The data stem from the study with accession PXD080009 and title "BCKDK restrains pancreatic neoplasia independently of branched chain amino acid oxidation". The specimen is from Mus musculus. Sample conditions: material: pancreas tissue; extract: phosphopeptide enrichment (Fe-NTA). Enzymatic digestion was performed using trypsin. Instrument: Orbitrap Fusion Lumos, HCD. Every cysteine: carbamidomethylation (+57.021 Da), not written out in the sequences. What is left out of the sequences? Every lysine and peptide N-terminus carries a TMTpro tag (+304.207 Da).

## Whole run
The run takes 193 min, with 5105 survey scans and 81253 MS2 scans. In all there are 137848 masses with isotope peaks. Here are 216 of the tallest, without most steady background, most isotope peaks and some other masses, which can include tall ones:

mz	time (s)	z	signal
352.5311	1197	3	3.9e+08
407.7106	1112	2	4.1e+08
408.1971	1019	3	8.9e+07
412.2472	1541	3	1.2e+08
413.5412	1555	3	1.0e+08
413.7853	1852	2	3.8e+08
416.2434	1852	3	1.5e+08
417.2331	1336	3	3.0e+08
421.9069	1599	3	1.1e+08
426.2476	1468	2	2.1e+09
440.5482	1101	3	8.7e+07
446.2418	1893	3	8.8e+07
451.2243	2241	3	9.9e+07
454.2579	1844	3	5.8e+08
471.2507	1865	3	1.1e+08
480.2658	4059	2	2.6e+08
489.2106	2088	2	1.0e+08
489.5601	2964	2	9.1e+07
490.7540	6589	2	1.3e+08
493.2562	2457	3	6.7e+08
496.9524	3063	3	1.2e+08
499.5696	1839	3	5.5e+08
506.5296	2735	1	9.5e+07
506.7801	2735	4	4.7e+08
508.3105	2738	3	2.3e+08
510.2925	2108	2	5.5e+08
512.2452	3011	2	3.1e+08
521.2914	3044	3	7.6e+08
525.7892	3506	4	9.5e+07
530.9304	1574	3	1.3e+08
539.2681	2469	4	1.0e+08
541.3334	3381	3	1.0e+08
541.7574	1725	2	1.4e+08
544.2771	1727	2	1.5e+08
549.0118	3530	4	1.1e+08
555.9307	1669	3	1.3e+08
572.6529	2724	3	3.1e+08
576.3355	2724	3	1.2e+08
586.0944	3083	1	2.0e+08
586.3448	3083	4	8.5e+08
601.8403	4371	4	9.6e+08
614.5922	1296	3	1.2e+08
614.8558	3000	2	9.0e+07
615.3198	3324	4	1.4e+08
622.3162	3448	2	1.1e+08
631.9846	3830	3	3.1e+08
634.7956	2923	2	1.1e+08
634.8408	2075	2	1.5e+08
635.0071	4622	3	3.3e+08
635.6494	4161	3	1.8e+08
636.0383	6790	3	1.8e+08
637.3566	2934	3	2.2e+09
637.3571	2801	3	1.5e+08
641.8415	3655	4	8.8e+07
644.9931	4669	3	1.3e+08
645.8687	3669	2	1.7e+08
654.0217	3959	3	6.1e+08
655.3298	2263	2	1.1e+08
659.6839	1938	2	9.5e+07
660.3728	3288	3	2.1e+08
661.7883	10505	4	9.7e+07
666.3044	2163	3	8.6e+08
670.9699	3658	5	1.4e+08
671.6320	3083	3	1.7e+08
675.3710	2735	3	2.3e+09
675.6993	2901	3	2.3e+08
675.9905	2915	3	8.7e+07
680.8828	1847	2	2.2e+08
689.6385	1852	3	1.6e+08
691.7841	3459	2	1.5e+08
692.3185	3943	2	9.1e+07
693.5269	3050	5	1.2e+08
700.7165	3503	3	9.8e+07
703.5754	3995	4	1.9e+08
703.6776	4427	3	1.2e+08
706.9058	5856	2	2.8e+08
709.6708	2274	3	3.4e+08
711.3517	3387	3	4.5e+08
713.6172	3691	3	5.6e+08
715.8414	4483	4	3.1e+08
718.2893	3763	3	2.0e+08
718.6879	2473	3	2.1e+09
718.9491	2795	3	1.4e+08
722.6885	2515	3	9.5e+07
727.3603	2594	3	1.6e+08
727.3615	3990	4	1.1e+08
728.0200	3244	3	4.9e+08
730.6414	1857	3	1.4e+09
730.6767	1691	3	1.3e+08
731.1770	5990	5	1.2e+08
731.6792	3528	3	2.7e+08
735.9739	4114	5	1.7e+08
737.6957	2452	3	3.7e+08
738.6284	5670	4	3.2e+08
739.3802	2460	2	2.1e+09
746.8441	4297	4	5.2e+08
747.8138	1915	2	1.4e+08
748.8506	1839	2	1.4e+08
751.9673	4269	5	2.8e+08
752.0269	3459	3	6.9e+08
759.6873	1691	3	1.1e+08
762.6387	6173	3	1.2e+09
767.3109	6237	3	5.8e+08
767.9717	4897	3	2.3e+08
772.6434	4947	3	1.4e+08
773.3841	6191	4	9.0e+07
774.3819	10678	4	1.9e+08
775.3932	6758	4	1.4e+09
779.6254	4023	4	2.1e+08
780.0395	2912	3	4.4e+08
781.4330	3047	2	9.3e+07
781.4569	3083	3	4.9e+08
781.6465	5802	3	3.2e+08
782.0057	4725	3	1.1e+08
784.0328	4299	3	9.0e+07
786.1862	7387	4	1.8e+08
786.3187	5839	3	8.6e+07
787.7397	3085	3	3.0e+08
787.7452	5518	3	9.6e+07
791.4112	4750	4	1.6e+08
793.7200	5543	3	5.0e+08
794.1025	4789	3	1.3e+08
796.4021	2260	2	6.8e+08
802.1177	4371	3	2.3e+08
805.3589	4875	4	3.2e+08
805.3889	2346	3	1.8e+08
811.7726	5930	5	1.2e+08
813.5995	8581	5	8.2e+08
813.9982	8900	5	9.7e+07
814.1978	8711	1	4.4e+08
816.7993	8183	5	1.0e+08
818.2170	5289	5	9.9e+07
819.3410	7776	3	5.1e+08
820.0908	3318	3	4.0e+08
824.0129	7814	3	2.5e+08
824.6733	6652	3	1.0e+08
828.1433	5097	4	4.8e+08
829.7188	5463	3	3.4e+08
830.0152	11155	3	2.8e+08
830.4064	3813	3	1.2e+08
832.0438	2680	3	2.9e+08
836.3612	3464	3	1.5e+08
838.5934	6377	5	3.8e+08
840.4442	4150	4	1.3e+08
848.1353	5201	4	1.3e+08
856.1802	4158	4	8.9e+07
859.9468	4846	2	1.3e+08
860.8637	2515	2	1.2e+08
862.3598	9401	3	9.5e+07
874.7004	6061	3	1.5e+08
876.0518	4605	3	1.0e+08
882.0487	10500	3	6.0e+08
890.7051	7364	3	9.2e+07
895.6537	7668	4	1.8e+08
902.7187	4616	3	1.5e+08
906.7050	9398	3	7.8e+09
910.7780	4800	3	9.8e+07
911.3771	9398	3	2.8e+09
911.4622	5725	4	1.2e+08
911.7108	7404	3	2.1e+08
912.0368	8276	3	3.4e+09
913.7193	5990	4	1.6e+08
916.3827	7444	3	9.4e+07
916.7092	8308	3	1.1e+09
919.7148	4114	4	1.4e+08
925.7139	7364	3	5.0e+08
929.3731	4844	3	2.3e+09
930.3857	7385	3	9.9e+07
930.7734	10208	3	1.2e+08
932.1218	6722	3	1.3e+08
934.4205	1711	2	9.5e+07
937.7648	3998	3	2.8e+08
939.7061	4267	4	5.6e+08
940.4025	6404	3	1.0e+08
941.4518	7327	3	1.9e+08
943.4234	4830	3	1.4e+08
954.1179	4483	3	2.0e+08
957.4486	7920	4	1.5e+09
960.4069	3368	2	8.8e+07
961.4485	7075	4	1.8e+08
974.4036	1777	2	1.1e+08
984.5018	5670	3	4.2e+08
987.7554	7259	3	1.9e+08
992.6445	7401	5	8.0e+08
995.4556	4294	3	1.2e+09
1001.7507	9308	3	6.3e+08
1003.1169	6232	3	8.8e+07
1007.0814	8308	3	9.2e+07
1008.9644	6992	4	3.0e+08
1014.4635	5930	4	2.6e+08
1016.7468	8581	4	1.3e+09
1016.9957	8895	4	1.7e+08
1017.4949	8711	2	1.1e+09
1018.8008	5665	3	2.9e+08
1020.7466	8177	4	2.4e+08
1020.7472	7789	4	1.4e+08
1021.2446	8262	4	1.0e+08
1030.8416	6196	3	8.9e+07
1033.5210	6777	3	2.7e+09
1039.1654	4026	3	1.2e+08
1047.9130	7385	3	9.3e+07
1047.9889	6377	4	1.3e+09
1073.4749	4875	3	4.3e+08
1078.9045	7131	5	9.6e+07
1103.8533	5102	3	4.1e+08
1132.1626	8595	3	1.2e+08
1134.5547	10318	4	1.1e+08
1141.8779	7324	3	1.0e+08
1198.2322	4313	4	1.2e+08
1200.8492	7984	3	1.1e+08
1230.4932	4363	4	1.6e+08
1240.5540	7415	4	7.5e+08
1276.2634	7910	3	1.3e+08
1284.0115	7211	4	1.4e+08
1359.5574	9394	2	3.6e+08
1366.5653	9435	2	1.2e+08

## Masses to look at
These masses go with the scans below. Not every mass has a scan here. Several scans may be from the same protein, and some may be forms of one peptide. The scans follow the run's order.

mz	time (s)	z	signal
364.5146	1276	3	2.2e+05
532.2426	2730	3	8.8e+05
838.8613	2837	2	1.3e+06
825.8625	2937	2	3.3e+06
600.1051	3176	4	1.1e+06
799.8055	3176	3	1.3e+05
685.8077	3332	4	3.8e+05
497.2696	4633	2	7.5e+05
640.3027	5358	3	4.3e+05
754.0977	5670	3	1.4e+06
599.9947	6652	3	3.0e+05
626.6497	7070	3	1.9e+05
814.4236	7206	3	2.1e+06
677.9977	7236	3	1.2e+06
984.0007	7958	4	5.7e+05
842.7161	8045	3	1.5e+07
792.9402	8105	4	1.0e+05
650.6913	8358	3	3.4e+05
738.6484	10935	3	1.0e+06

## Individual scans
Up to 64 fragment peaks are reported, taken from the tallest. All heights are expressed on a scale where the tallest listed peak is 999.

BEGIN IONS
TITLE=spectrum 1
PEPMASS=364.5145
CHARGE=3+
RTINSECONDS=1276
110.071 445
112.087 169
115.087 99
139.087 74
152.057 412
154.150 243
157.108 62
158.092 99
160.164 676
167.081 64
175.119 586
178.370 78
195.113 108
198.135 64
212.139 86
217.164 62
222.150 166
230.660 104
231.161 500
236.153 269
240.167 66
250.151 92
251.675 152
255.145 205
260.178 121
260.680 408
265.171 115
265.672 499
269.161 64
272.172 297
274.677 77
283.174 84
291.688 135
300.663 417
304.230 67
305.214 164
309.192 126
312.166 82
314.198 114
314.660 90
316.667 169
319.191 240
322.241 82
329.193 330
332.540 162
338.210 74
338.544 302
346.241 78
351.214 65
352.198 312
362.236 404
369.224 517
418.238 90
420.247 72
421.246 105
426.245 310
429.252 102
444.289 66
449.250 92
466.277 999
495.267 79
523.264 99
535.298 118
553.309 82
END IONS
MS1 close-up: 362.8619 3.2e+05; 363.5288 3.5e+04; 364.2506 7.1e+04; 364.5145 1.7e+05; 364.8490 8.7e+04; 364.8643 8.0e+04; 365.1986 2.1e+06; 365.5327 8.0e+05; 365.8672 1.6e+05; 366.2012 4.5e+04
Call: GHS(ph)PPGR [fairly high, 90%]; or GHS(ph)PGPR [very low, 10%]
Protein: Pecanex-like protein 3 (Pcnx3, Q8VI59)
Fragment assignments (top candidate):
* 110.071 = Imm-H
* 112.087 = Imm-R-NH3
* 157.108 = y1-H2O
* 158.092 = y1-NH3
* 175.119 = y1
* 250.151 = b2 2+
* 305.214 = intact tag
* 312.166 = y3-NH3
* 316.667 = y6-H3PO4 2+
* 329.193 = y3
* 362.236 = b1
* 426.245 = y4
* 495.267 = y5-H3PO4

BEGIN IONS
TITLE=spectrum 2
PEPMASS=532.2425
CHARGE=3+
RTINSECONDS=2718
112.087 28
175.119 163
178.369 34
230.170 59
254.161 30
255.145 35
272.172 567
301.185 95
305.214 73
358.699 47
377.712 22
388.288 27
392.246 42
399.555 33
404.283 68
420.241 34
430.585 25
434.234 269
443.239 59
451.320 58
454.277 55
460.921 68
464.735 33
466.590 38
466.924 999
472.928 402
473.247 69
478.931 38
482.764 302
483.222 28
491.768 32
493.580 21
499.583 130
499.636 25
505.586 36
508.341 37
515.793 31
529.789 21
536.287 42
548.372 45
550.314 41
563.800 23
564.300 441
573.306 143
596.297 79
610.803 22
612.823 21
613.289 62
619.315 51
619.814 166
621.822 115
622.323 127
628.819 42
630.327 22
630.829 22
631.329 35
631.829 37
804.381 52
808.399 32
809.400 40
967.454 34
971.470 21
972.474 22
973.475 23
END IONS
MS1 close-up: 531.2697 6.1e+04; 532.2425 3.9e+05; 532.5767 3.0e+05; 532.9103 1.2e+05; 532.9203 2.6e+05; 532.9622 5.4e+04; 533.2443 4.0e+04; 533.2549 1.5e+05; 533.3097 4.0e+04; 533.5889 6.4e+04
Call: SAS(ph)PCRLS(ph)PR [fairly high, 90%]
Protein: Nuclear receptor co-repressor 1 (Ncor1, Q3UV08)
Fragment assignments:
* 112.087 = Imm-R-NH3
* 175.119 = y1
* 254.161 = y2-H2O
* 255.145 = y2-NH3
* 272.172 = y2
* 305.214 = intact tag
* 392.246 = b1
* 434.234 = y7-H3PO4 2+
* 454.277 = y4-H3PO4
* 473.247 = b6-H3PO4 2+
* 483.222 = y7 2+
* 499.583 = precursor-H3PO4 3+
* 529.789 = b7-H3PO4 2+
* 613.289 = b8-H3PO4 2+

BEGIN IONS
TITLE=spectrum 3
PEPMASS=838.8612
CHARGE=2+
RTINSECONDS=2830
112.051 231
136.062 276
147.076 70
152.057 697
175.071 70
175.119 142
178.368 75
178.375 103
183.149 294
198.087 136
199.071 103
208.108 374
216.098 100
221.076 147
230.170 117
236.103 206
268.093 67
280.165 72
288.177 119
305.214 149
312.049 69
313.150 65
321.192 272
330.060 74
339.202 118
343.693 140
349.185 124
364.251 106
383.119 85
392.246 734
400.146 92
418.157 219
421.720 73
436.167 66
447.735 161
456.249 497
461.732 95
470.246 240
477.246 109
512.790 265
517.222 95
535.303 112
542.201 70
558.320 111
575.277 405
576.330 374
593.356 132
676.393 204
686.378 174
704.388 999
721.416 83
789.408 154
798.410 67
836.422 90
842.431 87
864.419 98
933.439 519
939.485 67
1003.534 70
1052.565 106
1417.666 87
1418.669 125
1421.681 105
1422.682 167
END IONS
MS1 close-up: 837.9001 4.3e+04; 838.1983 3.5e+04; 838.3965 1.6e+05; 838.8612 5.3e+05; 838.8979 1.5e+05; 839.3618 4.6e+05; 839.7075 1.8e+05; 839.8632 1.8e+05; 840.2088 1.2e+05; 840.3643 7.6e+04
Call: SPSQCS(ph)PIQSSD [high, 98%]
Protein: Transforming growth factor beta regulator 1 (Tbrg1, Q3UB74)
Fragment assignments:
* 221.076 = y2
* 305.214 = intact tag
* 313.150 = int(PSQ)
* 339.202 = int(PIQ)
* 364.251 = a1
* 392.246 = b1
* 418.157 = y4-H2O
* 436.167 = y4
* 558.320 = b3-H2O
* 576.330 = b3
* 676.393 = a4
* 686.378 = b4-H2O
* 704.388 = b4
* 836.422 = a5
* 864.419 = b5
* 933.439 = b6-H3PO4

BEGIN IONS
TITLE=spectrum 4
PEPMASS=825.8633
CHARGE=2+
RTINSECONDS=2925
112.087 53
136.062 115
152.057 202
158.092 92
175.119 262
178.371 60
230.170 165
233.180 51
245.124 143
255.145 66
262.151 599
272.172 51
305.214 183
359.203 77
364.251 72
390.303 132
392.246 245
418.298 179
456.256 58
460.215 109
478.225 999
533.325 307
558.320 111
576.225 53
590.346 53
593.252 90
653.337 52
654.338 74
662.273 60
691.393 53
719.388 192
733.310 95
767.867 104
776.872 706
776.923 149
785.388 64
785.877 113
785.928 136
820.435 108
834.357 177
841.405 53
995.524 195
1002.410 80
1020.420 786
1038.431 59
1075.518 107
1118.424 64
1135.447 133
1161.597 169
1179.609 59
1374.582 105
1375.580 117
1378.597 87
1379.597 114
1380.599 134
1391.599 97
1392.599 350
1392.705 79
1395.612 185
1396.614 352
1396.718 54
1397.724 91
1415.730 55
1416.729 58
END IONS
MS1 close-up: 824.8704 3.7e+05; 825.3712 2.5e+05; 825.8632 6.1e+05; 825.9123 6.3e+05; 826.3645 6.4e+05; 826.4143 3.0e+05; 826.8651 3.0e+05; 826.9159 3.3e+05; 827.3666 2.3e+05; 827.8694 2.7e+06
Call: LDGETAS(ph)DSESR [high, 99%]
Protein: Phosphatidate cytidylyltransferase 2 (Cds2, Q99L43)
Fragment assignments:
* 112.087 = Imm-R-NH3
* 158.092 = y1-NH3
* 175.119 = y1
* 245.124 = y2-NH3
* 262.151 = y2
* 305.214 = intact tag
* 390.303 = a1
* 418.298 = b1
* 460.215 = y4-H2O
* 478.225 = y4
* 533.325 = b2
* 576.225 = y5-NH3
* 590.346 = b3
* 593.252 = y5
* 662.273 = y6-H3PO4
* 691.393 = a4
* 719.388 = b4
* 733.310 = y7-H3PO4
* 776.872 = precursor-H3PO4 2+
* 820.435 = b5
* 834.357 = y8-H3PO4
* 1020.420 = y10-H3PO4
* 1075.518 = b8-H3PO4
* 1135.447 = y11-H3PO4

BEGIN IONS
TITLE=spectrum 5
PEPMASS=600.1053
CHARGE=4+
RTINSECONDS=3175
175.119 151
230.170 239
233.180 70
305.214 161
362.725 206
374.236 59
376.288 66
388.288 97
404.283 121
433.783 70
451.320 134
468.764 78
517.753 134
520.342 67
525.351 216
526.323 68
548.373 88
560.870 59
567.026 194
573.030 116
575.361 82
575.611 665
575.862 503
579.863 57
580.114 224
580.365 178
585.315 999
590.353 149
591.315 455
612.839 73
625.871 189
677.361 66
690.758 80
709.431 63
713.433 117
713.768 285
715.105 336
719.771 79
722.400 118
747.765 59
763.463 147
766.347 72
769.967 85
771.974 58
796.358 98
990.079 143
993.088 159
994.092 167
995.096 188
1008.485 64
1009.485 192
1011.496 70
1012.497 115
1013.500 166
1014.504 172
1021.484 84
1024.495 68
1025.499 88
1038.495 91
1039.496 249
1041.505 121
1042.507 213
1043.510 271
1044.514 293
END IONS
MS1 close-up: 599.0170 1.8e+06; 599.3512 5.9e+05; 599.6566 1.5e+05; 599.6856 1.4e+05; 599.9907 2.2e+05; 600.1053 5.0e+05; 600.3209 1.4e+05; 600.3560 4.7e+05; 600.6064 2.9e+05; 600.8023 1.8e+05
Call: KEANQAPKS(ph)K [high, 99%]
Protein: Leucine-rich repeat-containing protein 59 (Lrrc59, Q922Q8)
Fragment assignments:
* 305.214 = intact tag
* 433.783 = b2 2+
* 451.320 = y1
* 520.342 = y2-H3PO4
* 525.351 = y4-H3PO4 2+
* 526.323 = b4 2+
* 560.870 = y5-H3PO4 2+
* 575.611 = precursor-H3PO4 4+
* 575.862 = precursor-H3PO4 4+ M+1
* 590.353 = b5 2+
* 625.871 = b6 2+
* 722.400 = y7-NH3 2+

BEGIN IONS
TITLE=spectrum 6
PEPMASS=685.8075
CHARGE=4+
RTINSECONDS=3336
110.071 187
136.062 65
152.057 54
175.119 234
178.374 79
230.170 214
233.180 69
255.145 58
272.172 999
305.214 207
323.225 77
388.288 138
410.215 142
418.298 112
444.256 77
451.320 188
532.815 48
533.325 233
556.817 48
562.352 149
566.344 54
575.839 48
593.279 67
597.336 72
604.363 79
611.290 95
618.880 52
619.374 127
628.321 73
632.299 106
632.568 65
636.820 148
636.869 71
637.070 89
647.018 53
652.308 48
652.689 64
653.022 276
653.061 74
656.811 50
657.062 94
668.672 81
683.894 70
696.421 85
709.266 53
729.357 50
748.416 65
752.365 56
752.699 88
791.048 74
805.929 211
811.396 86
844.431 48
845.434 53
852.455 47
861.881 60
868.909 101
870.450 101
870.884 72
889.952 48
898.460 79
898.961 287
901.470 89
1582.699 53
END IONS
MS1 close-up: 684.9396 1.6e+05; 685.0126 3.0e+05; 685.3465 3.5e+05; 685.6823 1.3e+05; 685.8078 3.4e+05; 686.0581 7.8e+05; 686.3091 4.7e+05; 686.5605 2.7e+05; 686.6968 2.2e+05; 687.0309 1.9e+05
Call: IDASKNEEDEGHS(ph)NSS(ph)PR [low, 50%]; or IDASKNEEDEGHSNS(ph)S(ph)PR [low, 45%]
Protein: Heterogeneous nuclear ribonucleoprotein D0 (Hnrnpd, Q60668)
Fragment assignments (top candidate):
* 110.071 = Imm-H
* 175.119 = y1
* 255.145 = y2-NH3
* 272.172 = y2
* 305.214 = intact tag
* 418.298 = b1
* 533.325 = b2
* 562.352 = b5 2+
* 604.363 = b3
* 619.374 = b6 2+
* 683.894 = b7 2+
* 709.266 = y6-H3PO4
* 748.416 = b8 2+
* 805.929 = b9 2+
* 870.450 = b10 2+
* 889.952 = b11-H2O 2+
* 898.961 = b11 2+

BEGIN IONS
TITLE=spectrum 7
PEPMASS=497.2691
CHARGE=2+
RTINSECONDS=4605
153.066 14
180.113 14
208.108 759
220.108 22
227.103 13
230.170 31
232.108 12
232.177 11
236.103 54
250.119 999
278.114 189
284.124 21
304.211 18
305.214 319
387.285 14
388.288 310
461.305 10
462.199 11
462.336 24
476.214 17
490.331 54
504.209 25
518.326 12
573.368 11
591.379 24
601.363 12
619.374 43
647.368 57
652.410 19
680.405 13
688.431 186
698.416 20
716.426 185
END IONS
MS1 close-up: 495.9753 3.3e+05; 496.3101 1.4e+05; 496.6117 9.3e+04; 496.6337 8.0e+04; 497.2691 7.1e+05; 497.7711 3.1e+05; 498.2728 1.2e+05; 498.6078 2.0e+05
Call: unassigned

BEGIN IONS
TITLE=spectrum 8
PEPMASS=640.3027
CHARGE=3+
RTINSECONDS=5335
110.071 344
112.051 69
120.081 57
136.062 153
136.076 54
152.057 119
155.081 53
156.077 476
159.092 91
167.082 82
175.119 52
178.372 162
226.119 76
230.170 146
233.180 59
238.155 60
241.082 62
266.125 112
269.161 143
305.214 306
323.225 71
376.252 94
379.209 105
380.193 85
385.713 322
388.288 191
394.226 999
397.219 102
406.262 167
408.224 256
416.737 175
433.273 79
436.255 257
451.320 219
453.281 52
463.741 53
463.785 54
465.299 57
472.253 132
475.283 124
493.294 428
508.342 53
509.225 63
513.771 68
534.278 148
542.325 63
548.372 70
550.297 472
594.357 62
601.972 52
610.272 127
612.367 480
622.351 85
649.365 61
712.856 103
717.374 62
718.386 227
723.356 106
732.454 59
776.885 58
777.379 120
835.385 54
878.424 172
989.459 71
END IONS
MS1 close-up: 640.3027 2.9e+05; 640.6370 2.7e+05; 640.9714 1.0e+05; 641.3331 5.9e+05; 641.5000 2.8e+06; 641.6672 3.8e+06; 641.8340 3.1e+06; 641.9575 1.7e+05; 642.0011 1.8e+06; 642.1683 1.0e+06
Call: MNVS(ph)PQTGWHQLH [high, 99%]
Protein: Isoform 2 of Chromatin modification-related protein MEAF6 (Meaf6, Q2VPQ9-2)
Fragment assignments:
* 110.071 = Imm-H
* 156.077 = y1
* 159.092 = Imm-W
* 269.161 = y2
* 305.214 = intact tag
* 379.209 = y3-H2O
* 380.193 = y3-NH3
* 397.219 = y3
* 436.255 = b1
* 509.225 = int(GWHQ)
* 534.278 = y4
* 550.297 = b2
* 649.365 = b3
* 712.856 = b10-H3PO4 2+
* 718.386 = b4-H3PO4
* 776.885 = b11-H3PO4 2+
* 777.379 = y6
* 878.424 = y7
* 989.459 = y8-NH3

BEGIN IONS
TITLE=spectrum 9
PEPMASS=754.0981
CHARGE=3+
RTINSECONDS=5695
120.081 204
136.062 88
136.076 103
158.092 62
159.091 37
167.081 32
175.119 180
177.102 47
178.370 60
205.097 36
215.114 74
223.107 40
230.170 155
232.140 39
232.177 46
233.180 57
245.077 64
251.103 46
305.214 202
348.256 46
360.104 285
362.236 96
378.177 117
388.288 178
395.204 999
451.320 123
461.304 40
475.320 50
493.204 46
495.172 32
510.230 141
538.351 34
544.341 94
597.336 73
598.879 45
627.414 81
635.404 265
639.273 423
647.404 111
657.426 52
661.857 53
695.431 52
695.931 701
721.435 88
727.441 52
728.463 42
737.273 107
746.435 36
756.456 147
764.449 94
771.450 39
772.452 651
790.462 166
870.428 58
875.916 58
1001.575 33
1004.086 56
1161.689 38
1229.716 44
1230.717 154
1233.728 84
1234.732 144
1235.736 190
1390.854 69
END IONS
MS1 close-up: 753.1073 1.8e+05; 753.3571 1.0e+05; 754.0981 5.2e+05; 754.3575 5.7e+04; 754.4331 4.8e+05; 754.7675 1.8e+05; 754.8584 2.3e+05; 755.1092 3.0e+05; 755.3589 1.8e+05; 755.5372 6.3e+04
Call: GLS(ph)LDPPKEPSK [high, 99%]
Protein: Multivesicular body subunit 12A (Mvb12a, Q78HU3)
Fragment assignments:
* 305.214 = intact tag
* 362.236 = b1
* 451.320 = y1
* 475.320 = b2
* 538.351 = y2
* 544.341 = b3-H3PO4
* 598.879 = y5 2+
* 627.414 = int(PPK)
* 635.404 = y3
* 647.404 = y6 2+
* 657.426 = b4-H3PO4
* 695.931 = y7 2+
* 721.435 = precursor-H3PO4 3+
* 746.435 = y4-H2O
* 756.456 = int(PPKE)
* 764.449 = y4
* 772.452 = b5-H3PO4
* 870.428 = b5
* 1390.854 = y7

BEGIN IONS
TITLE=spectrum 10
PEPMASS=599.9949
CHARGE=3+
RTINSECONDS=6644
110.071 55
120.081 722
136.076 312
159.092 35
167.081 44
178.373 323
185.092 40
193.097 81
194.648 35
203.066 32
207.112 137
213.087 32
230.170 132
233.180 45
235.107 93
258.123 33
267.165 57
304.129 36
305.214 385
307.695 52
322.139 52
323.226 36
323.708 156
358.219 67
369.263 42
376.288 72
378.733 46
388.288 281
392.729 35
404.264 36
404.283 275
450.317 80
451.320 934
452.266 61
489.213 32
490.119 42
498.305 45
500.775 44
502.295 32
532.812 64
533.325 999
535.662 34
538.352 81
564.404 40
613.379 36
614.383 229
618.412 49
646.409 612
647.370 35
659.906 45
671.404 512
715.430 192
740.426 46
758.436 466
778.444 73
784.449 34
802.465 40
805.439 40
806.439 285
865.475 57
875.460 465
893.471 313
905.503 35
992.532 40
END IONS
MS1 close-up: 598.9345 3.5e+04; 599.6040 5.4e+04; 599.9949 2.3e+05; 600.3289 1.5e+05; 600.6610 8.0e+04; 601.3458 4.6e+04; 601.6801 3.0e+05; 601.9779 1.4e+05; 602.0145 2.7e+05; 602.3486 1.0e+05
Call: VELCSFSGYK [high, 99%]
Protein: Large ribosomal subunit protein eL24 (Rpl24, Q8BP67)
Fragment assignments:
* 120.081 = Imm-F
* 136.076 = Imm-Y
* 207.112 = int(SF-CO)
* 235.107 = int(SF)
* 304.129 = int(SFS-H2O)
* 305.214 = intact tag
* 307.695 = y2 2+
* 322.139 = int(SFS)
* 376.288 = a1
* 404.283 = b1
* 451.320 = y1
* 533.325 = b2
* 614.383 = y2
* 618.412 = a3
* 646.409 = b3
* 671.404 = y3
* 740.426 = y4-H2O
* 758.436 = y4
* 778.444 = a4
* 806.439 = b4
* 865.475 = a5
* 875.460 = b5-H2O
* 893.471 = b5
* 905.503 = y5
* 992.532 = y6

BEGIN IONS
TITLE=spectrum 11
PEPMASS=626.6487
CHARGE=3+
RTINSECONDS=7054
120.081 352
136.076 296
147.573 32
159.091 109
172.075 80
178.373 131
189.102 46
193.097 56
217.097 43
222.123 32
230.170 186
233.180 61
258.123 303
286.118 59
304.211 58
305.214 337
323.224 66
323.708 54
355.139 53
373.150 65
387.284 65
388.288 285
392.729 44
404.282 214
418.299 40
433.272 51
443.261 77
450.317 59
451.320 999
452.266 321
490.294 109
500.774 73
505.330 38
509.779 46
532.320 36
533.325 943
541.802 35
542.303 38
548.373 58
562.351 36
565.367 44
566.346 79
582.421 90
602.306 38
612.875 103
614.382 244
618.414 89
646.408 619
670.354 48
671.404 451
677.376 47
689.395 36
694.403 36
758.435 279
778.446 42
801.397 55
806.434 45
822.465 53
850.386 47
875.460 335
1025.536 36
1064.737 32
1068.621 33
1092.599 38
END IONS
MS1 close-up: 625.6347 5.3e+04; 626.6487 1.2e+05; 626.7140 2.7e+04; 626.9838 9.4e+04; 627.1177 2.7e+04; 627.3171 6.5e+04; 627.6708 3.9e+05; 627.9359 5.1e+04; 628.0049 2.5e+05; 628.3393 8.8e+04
Against scan 10, this peptide measures about 79.96 Da heavier. Shared peaks include scan 10's b1, b2, b3, b4, y1, y2, y3 and y4.
Call: VELCS(ph)FSGYK [high, 99%]
Protein: Large ribosomal subunit protein eL24 (Rpl24, Q8BP67)
Fragment assignments:
* 120.081 = Imm-F
* 136.076 = Imm-Y
* 305.214 = intact tag
* 404.282 = b1
* 451.320 = y1
* 505.330 = a2
* 533.325 = b2
* 614.382 = y2
* 618.414 = a3
* 646.408 = b3
* 671.404 = y3
* 758.435 = y4
* 778.446 = a4
* 806.434 = b4
* 875.460 = b5-H3PO4

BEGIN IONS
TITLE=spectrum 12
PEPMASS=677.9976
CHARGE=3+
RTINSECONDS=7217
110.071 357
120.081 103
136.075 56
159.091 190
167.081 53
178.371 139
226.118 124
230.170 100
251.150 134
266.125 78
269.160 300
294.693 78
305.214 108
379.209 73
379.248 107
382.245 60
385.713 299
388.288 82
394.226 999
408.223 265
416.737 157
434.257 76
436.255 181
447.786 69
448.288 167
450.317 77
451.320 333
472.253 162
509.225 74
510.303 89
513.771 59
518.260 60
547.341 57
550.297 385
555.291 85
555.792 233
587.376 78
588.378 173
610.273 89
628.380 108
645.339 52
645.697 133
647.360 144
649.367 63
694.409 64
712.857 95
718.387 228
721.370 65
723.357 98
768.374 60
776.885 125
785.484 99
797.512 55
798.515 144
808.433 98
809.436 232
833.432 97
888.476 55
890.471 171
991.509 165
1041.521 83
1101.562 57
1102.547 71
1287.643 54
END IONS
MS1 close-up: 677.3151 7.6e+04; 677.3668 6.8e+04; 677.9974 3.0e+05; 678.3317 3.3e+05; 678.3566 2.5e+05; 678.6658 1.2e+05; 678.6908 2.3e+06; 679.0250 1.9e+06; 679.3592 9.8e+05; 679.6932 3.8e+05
Compared with scan 8, the neutral mass is about 113.08 Da heavier. Shared peaks include that scan's b1, b2 and b3. Moved by the same mass: scan 8's y1 to 269.160 (y2 here), y2 to 382.245 (y3 here), y3 to 510.303 (y4 here), y4 to 647.360 (y5 here), y6 to 890.471 (y7 here).
Call: MNVS(ph)PQTGWHQLHL [high, 99%]
Protein: Isoform 2 of Chromatin modification-related protein MEAF6 (Meaf6, Q2VPQ9-2)
Fragment assignments:
* 110.071 = Imm-H
* 159.091 = Imm-W
* 251.150 = y2-H2O
* 269.160 = y2
* 305.214 = intact tag
* 379.209 = int(HQL)
* 382.245 = y3
* 436.255 = b1
* 509.225 = int(GWHQ)
* 510.303 = y4
* 550.297 = b2
* 645.339 = precursor-H3PO4 3+
* 647.360 = y5
* 649.367 = b3
* 712.857 = b10-H3PO4 2+
* 718.387 = b4-H3PO4
* 776.885 = b11-H3PO4 2+
* 890.471 = y7
* 991.509 = y8
* 1101.562 = b8-H3PO4
* 1102.547 = y9-NH3
* 1287.643 = b9-H3PO4

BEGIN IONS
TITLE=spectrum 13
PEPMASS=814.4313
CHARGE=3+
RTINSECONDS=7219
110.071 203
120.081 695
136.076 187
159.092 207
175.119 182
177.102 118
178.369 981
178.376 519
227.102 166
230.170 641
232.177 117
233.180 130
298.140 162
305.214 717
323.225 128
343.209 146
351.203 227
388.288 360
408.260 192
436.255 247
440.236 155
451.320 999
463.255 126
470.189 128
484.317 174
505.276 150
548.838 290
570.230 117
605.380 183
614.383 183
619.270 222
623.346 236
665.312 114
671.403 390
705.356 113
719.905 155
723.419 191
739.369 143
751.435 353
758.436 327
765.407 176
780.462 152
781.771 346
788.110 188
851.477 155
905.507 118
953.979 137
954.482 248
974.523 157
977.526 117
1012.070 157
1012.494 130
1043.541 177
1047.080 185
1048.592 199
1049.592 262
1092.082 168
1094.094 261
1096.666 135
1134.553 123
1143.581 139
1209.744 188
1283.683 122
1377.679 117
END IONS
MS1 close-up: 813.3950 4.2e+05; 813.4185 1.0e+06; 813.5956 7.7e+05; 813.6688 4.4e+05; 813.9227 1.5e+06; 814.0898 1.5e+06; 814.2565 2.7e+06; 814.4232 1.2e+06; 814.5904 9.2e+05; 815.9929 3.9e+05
Relative to scan 11, the neutral mass is about 563.35 Da heavier. The peaks in common include scan 11's y1, y2, y3 and y4. Shifted by that mass: scan 11's b2 to 1096.666 (b4 here), b3 to 1209.744 (b5 here).
Call: MKVELCS(ph)FSGYK [high, 99%]
Protein: Large ribosomal subunit protein eL24 (Rpl24, Q8BP67)
Fragment assignments:
* 120.081 = Imm-F
* 136.076 = Imm-Y
* 305.214 = intact tag
* 408.260 = a1
* 436.255 = b1
* 451.320 = y1
* 484.317 = b3 2+
* 548.838 = b4 2+
* 605.380 = b5 2+
* 614.383 = y2
* 671.403 = y3
* 719.905 = b7-H3PO4 2+
* 758.436 = y4
* 781.771 = precursor-H3PO4 3+
* 905.507 = y5
* 974.523 = y6-H3PO4
* 1096.666 = b4
* 1134.553 = y7-H3PO4
* 1209.744 = b5

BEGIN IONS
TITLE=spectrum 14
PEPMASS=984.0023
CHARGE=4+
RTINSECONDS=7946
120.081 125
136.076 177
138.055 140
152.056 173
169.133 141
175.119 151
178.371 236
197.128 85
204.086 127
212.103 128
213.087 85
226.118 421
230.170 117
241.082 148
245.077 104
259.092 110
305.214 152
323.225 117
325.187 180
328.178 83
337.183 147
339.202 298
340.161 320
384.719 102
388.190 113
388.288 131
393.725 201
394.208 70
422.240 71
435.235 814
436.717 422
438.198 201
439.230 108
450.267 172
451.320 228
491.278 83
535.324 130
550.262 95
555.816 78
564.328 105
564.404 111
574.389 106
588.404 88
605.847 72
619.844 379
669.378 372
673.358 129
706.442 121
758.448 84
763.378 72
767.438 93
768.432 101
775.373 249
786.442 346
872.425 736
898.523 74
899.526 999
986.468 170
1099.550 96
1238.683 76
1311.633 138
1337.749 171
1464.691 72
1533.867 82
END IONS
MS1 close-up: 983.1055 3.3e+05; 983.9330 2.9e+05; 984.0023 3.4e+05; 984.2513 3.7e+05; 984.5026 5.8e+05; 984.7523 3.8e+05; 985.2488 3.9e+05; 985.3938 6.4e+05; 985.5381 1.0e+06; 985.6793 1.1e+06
Call: GSHSLLPNQVPVPQLPVQSATS(ph)PDLNPPQDPYR [medium, 65%]; or GSHSLLPNQVPVPQLPVQS(ph)ATSPDLNPPQDPYR [very low, 15%]; or GSHSLLPNQVPVPQLPVQSAT(ph)SPDLNPPQDPYR [very low, 5%]
Protein: Transcription factor 4 (Tcf4, Q60722)
Fragment assignments (top candidate):
* 136.076 = Imm-Y
* 169.133 = int(VP-CO)
* 175.119 = y1
* 197.128 = int(VP)
* 212.103 = int(PN)
* 213.087 = int(PD)
* 226.118 = int(PQ)
* 305.214 = intact tag
* 325.187 = int(LPN)
* 328.178 = b4-H2O 2+
* 337.183 = b4 2+
* 339.202 = int(PQL)
* 340.161 = int(PNQ)
* 384.719 = b5-H2O 2+
* 388.190 = y6 2+
* 393.725 = b5 2+
* 422.240 = int(PVPQ)
* 435.235 = y3
* 436.717 = y7 2+
* 438.198 = int(PPQD)
* 439.230 = int(PNQV)
* 450.267 = b6 2+
* 535.324 = int(PVPQL)
* 550.262 = y4
* 555.816 = b8 2+
* 619.844 = b9 2+
* 669.378 = b10 2+
* 673.358 = b4
* 758.448 = a5
* 767.438 = b12 2+
* 768.432 = b5-H2O
* 775.373 = y6
* 786.442 = b5
* 872.425 = y7
* 899.526 = b6
* 986.468 = y8
* 1099.550 = y9
* 1238.683 = b9
* 1311.633 = y11
* 1337.749 = b10
* 1533.867 = b12

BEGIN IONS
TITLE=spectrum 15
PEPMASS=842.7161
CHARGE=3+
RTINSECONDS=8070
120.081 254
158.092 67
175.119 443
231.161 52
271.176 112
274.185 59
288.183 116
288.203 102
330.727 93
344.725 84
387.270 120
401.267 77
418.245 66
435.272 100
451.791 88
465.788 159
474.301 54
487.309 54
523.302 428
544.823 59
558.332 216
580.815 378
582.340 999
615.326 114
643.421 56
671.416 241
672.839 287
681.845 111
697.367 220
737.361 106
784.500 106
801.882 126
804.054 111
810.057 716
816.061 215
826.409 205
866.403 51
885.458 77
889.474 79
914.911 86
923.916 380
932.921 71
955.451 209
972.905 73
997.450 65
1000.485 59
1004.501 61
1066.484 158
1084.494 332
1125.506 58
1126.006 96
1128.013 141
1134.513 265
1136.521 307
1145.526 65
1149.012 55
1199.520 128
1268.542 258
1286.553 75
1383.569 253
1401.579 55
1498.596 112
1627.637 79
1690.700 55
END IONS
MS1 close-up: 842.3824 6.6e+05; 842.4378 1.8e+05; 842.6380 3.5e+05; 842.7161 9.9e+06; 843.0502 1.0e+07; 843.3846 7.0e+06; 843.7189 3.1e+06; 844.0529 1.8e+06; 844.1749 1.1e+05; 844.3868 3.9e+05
Call: RNLLEDDS(ph)DEEEDFFLR [high, 99%]
Protein: Vesicle-associated membrane protein 4 (Vamp4, O70480)
Fragment assignments:
* 120.081 = Imm-F
* 158.092 = y1-NH3
* 175.119 = y1
* 231.161 = b1 2+
* 271.176 = y2-NH3
* 288.183 = b2 2+
* 288.203 = y2
* 344.725 = b3 2+
* 401.267 = b4 2+
* 418.245 = y3-NH3
* 435.272 = y3
* 465.788 = b5 2+
* 523.302 = b6 2+
* 558.332 = b2-NH3
* 580.815 = b7 2+
* 582.340 = y4
* 615.326 = b8-H3PO4 2+
* 671.416 = b3-NH3
* 672.839 = b9-H3PO4 2+
* 697.367 = y5
* 737.361 = b10-H3PO4 2+
* 784.500 = b4-NH3
* 801.882 = b11-H3PO4 2+
* 810.057 = precursor-H3PO4 3+
* 826.409 = y6
* 866.403 = b12-H3PO4 2+
* 923.916 = b13-H3PO4 2+
* 955.451 = y7
* 972.905 = b13 2+
* 997.450 = b14-H3PO4 2+
* 1066.484 = y8-H2O
* 1084.494 = y8
* 1199.520 = y9
* 1268.542 = y10-H3PO4
* 1383.569 = y11-H3PO4
* 1498.596 = y12-H3PO4
* 1627.637 = y13-H3PO4

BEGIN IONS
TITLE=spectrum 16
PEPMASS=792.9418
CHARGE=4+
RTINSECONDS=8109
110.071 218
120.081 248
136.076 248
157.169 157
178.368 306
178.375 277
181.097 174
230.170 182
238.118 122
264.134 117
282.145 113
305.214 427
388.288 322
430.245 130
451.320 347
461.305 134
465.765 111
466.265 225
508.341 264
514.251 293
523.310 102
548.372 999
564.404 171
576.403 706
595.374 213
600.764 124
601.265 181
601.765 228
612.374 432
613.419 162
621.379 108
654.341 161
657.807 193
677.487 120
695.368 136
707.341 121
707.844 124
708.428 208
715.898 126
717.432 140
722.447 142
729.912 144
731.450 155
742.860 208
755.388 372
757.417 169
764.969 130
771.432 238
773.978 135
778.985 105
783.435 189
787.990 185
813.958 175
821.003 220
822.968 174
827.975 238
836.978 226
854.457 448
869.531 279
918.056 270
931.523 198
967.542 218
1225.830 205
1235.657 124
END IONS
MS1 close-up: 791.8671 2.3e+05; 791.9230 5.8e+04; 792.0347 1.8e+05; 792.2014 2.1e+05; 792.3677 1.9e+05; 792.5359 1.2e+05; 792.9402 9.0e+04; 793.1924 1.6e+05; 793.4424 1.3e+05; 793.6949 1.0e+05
Call: SFDTVIGAGT(ph)PPGQTEPLLVVRPK via the M+1 peak [fairly high, 90%]
Protein: Pecanex-like protein 3 (Pcnx3, Q8VI59)
Fragment assignments:
* 120.081 = Imm-F
* 305.214 = intact tag
* 451.320 = y1
* 548.372 = y2
* 612.374 = y14 3+
* 613.419 = y8 2+
* 654.341 = b3
* 755.388 = b4
* 821.003 = y12 2+
* 854.457 = b5
* 869.531 = y13 2+
* 918.056 = y14 2+
* 967.542 = b6
* 1225.830 = y8
* 1235.657 = b10-H3PO4

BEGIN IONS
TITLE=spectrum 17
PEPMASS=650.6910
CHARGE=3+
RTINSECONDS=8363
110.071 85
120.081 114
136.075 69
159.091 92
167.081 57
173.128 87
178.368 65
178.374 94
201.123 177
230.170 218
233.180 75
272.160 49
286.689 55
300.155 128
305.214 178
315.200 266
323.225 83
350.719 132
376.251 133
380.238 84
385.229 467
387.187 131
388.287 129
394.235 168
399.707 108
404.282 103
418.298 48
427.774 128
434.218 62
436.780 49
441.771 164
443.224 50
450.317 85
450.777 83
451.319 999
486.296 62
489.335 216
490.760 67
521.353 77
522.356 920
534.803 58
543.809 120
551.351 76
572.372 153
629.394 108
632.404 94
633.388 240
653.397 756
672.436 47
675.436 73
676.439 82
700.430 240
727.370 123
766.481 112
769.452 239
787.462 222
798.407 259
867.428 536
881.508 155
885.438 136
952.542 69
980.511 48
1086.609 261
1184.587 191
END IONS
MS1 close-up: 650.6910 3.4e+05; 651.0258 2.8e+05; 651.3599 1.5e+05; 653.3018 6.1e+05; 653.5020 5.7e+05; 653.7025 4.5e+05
Call: AIT(ph)GASLADIMAK [high, 99%]
Protein: Large ribosomal subunit protein eL24 (Rpl24, Q8BP67)
Fragment assignments:
* 173.128 = int(SL-CO)
* 201.123 = int(SL)
* 272.160 = int(ASL)
* 300.155 = int(LAD)
* 305.214 = intact tag
* 376.251 = b1
* 387.187 = int(SLAD)
* 451.319 = y1
* 489.335 = b2
* 522.356 = y2
* 572.372 = b3-H3PO4
* 629.394 = b4-H3PO4
* 653.397 = y3
* 700.430 = b5-H3PO4
* 727.370 = b4
* 766.481 = y4
* 787.462 = b6-H3PO4
* 798.407 = b5
* 867.428 = b6-H2O
* 881.508 = y5
* 885.438 = b6
* 952.542 = y6
* 980.511 = b7-H2O
* 1086.609 = b9-H3PO4
* 1184.587 = b9

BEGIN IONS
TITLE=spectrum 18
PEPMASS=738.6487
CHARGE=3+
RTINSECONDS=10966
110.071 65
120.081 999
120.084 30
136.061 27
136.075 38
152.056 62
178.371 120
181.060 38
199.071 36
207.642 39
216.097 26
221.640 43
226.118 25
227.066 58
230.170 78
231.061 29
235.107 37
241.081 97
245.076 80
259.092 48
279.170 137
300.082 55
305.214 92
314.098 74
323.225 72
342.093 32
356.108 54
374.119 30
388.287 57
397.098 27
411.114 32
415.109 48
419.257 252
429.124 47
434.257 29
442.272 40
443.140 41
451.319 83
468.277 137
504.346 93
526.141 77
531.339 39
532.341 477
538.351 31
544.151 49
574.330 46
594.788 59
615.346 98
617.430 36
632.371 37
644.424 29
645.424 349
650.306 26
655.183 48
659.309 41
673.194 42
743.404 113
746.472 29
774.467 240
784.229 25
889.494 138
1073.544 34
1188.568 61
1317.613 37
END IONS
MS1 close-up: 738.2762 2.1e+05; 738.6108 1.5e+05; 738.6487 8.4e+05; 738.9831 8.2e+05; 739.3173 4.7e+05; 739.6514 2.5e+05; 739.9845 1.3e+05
Call: NLLEDDS(ph)DEEEDFFL [high, 99%]
Protein: Vesicle-associated membrane protein 4 (Vamp4, O70480)
Fragment assignments:
* 120.081 = Imm-F
* 227.066 = int(ED-H2O)
* 231.061 = int(DD)
* 241.081 = int(EE-H2O)
* 245.076 = int(ED)
* 259.092 = int(EE)
* 279.170 = y2
* 305.214 = intact tag
* 356.108 = int(DEE-H2O)
* 374.119 = int(DEE)
* 419.257 = b1
* 504.346 = a2
* 532.341 = b2
* 617.430 = a3
* 645.424 = b3
* 746.472 = a4
* 774.467 = b4
* 889.494 = b5
* 1073.544 = b7-H3PO4
* 1188.568 = b8-H3PO4
* 1317.613 = b9-H3PO4

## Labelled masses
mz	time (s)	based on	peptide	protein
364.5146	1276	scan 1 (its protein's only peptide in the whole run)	GHS(ph)PPGR	Pcnx3 (rests on one peptide)
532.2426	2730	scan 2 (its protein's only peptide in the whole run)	SAS(ph)PCRLS(ph)PR	Ncor1 (rests on one peptide)
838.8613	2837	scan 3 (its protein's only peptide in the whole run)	SPSQCS(ph)PIQSSD	Tbrg1 (rests on one peptide)
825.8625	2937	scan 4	LDGETAS(ph)DSESR	Cds2
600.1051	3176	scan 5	KEANQAPKS(ph)K	Lrrc59
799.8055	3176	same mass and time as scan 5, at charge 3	KEANQAPKS(ph)K	Lrrc59
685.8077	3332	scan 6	IDASKNEEDEGHS(ph)NSS(ph)PR (site uncertain)	Hnrnpd
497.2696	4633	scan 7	unknown	-
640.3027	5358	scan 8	MNVS(ph)PQTGWHQLH	Meaf6
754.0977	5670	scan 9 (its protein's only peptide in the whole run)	GLS(ph)LDPPKEPSK	Mvb12a (rests on one peptide)
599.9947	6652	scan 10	VELCSFSGYK	Rpl24
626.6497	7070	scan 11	VELCS(ph)FSGYK	Rpl24
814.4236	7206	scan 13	MKVELCS(ph)FSGYK	Rpl24
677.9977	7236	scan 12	MNVS(ph)PQTGWHQLHL	Meaf6
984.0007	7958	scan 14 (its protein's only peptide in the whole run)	GSHSLLPNQVPVPQLPVQSATS(ph)PDLNPPQDPYR (site uncertain)	Tcf4 (rests on one peptide)
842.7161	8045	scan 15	RNLLEDDS(ph)DEEEDFFLR	Vamp4
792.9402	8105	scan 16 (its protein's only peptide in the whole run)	SFDTVIGAGT(ph)PPGQTEPLLVVRPK via the M+1 peak	Pcnx3 (rests on one peptide)
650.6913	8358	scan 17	AIT(ph)GASLADIMAK	Rpl24
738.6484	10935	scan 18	NLLEDDS(ph)DEEEDFFL	Vamp4

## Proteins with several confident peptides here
- Scans 1 and 16: 2 peptides of Pecanex-like protein 3 (Pcnx3, Q8VI59). These scans cover residues 361-384 and 400-406 of its 2028 residues.
- Scans 8 and 12: 2 peptides of Isoform 2 of Chromatin modification-related protein MEAF6 (Meaf6, Q2VPQ9-2). These scans cover residues 179-192 of its 192 residues.
- Scans 10, 11, 13 and 17: 3 peptides of Large ribosomal subunit protein eL24 (Rpl24, Q8BP67). These scans cover residues 1-12 and 81-93 of its 157 residues.
- Scans 15 and 18: 2 peptides of Vesicle-associated membrane protein 4 (Vamp4, O70480). These scans cover residues 23-39 of its 141 residues.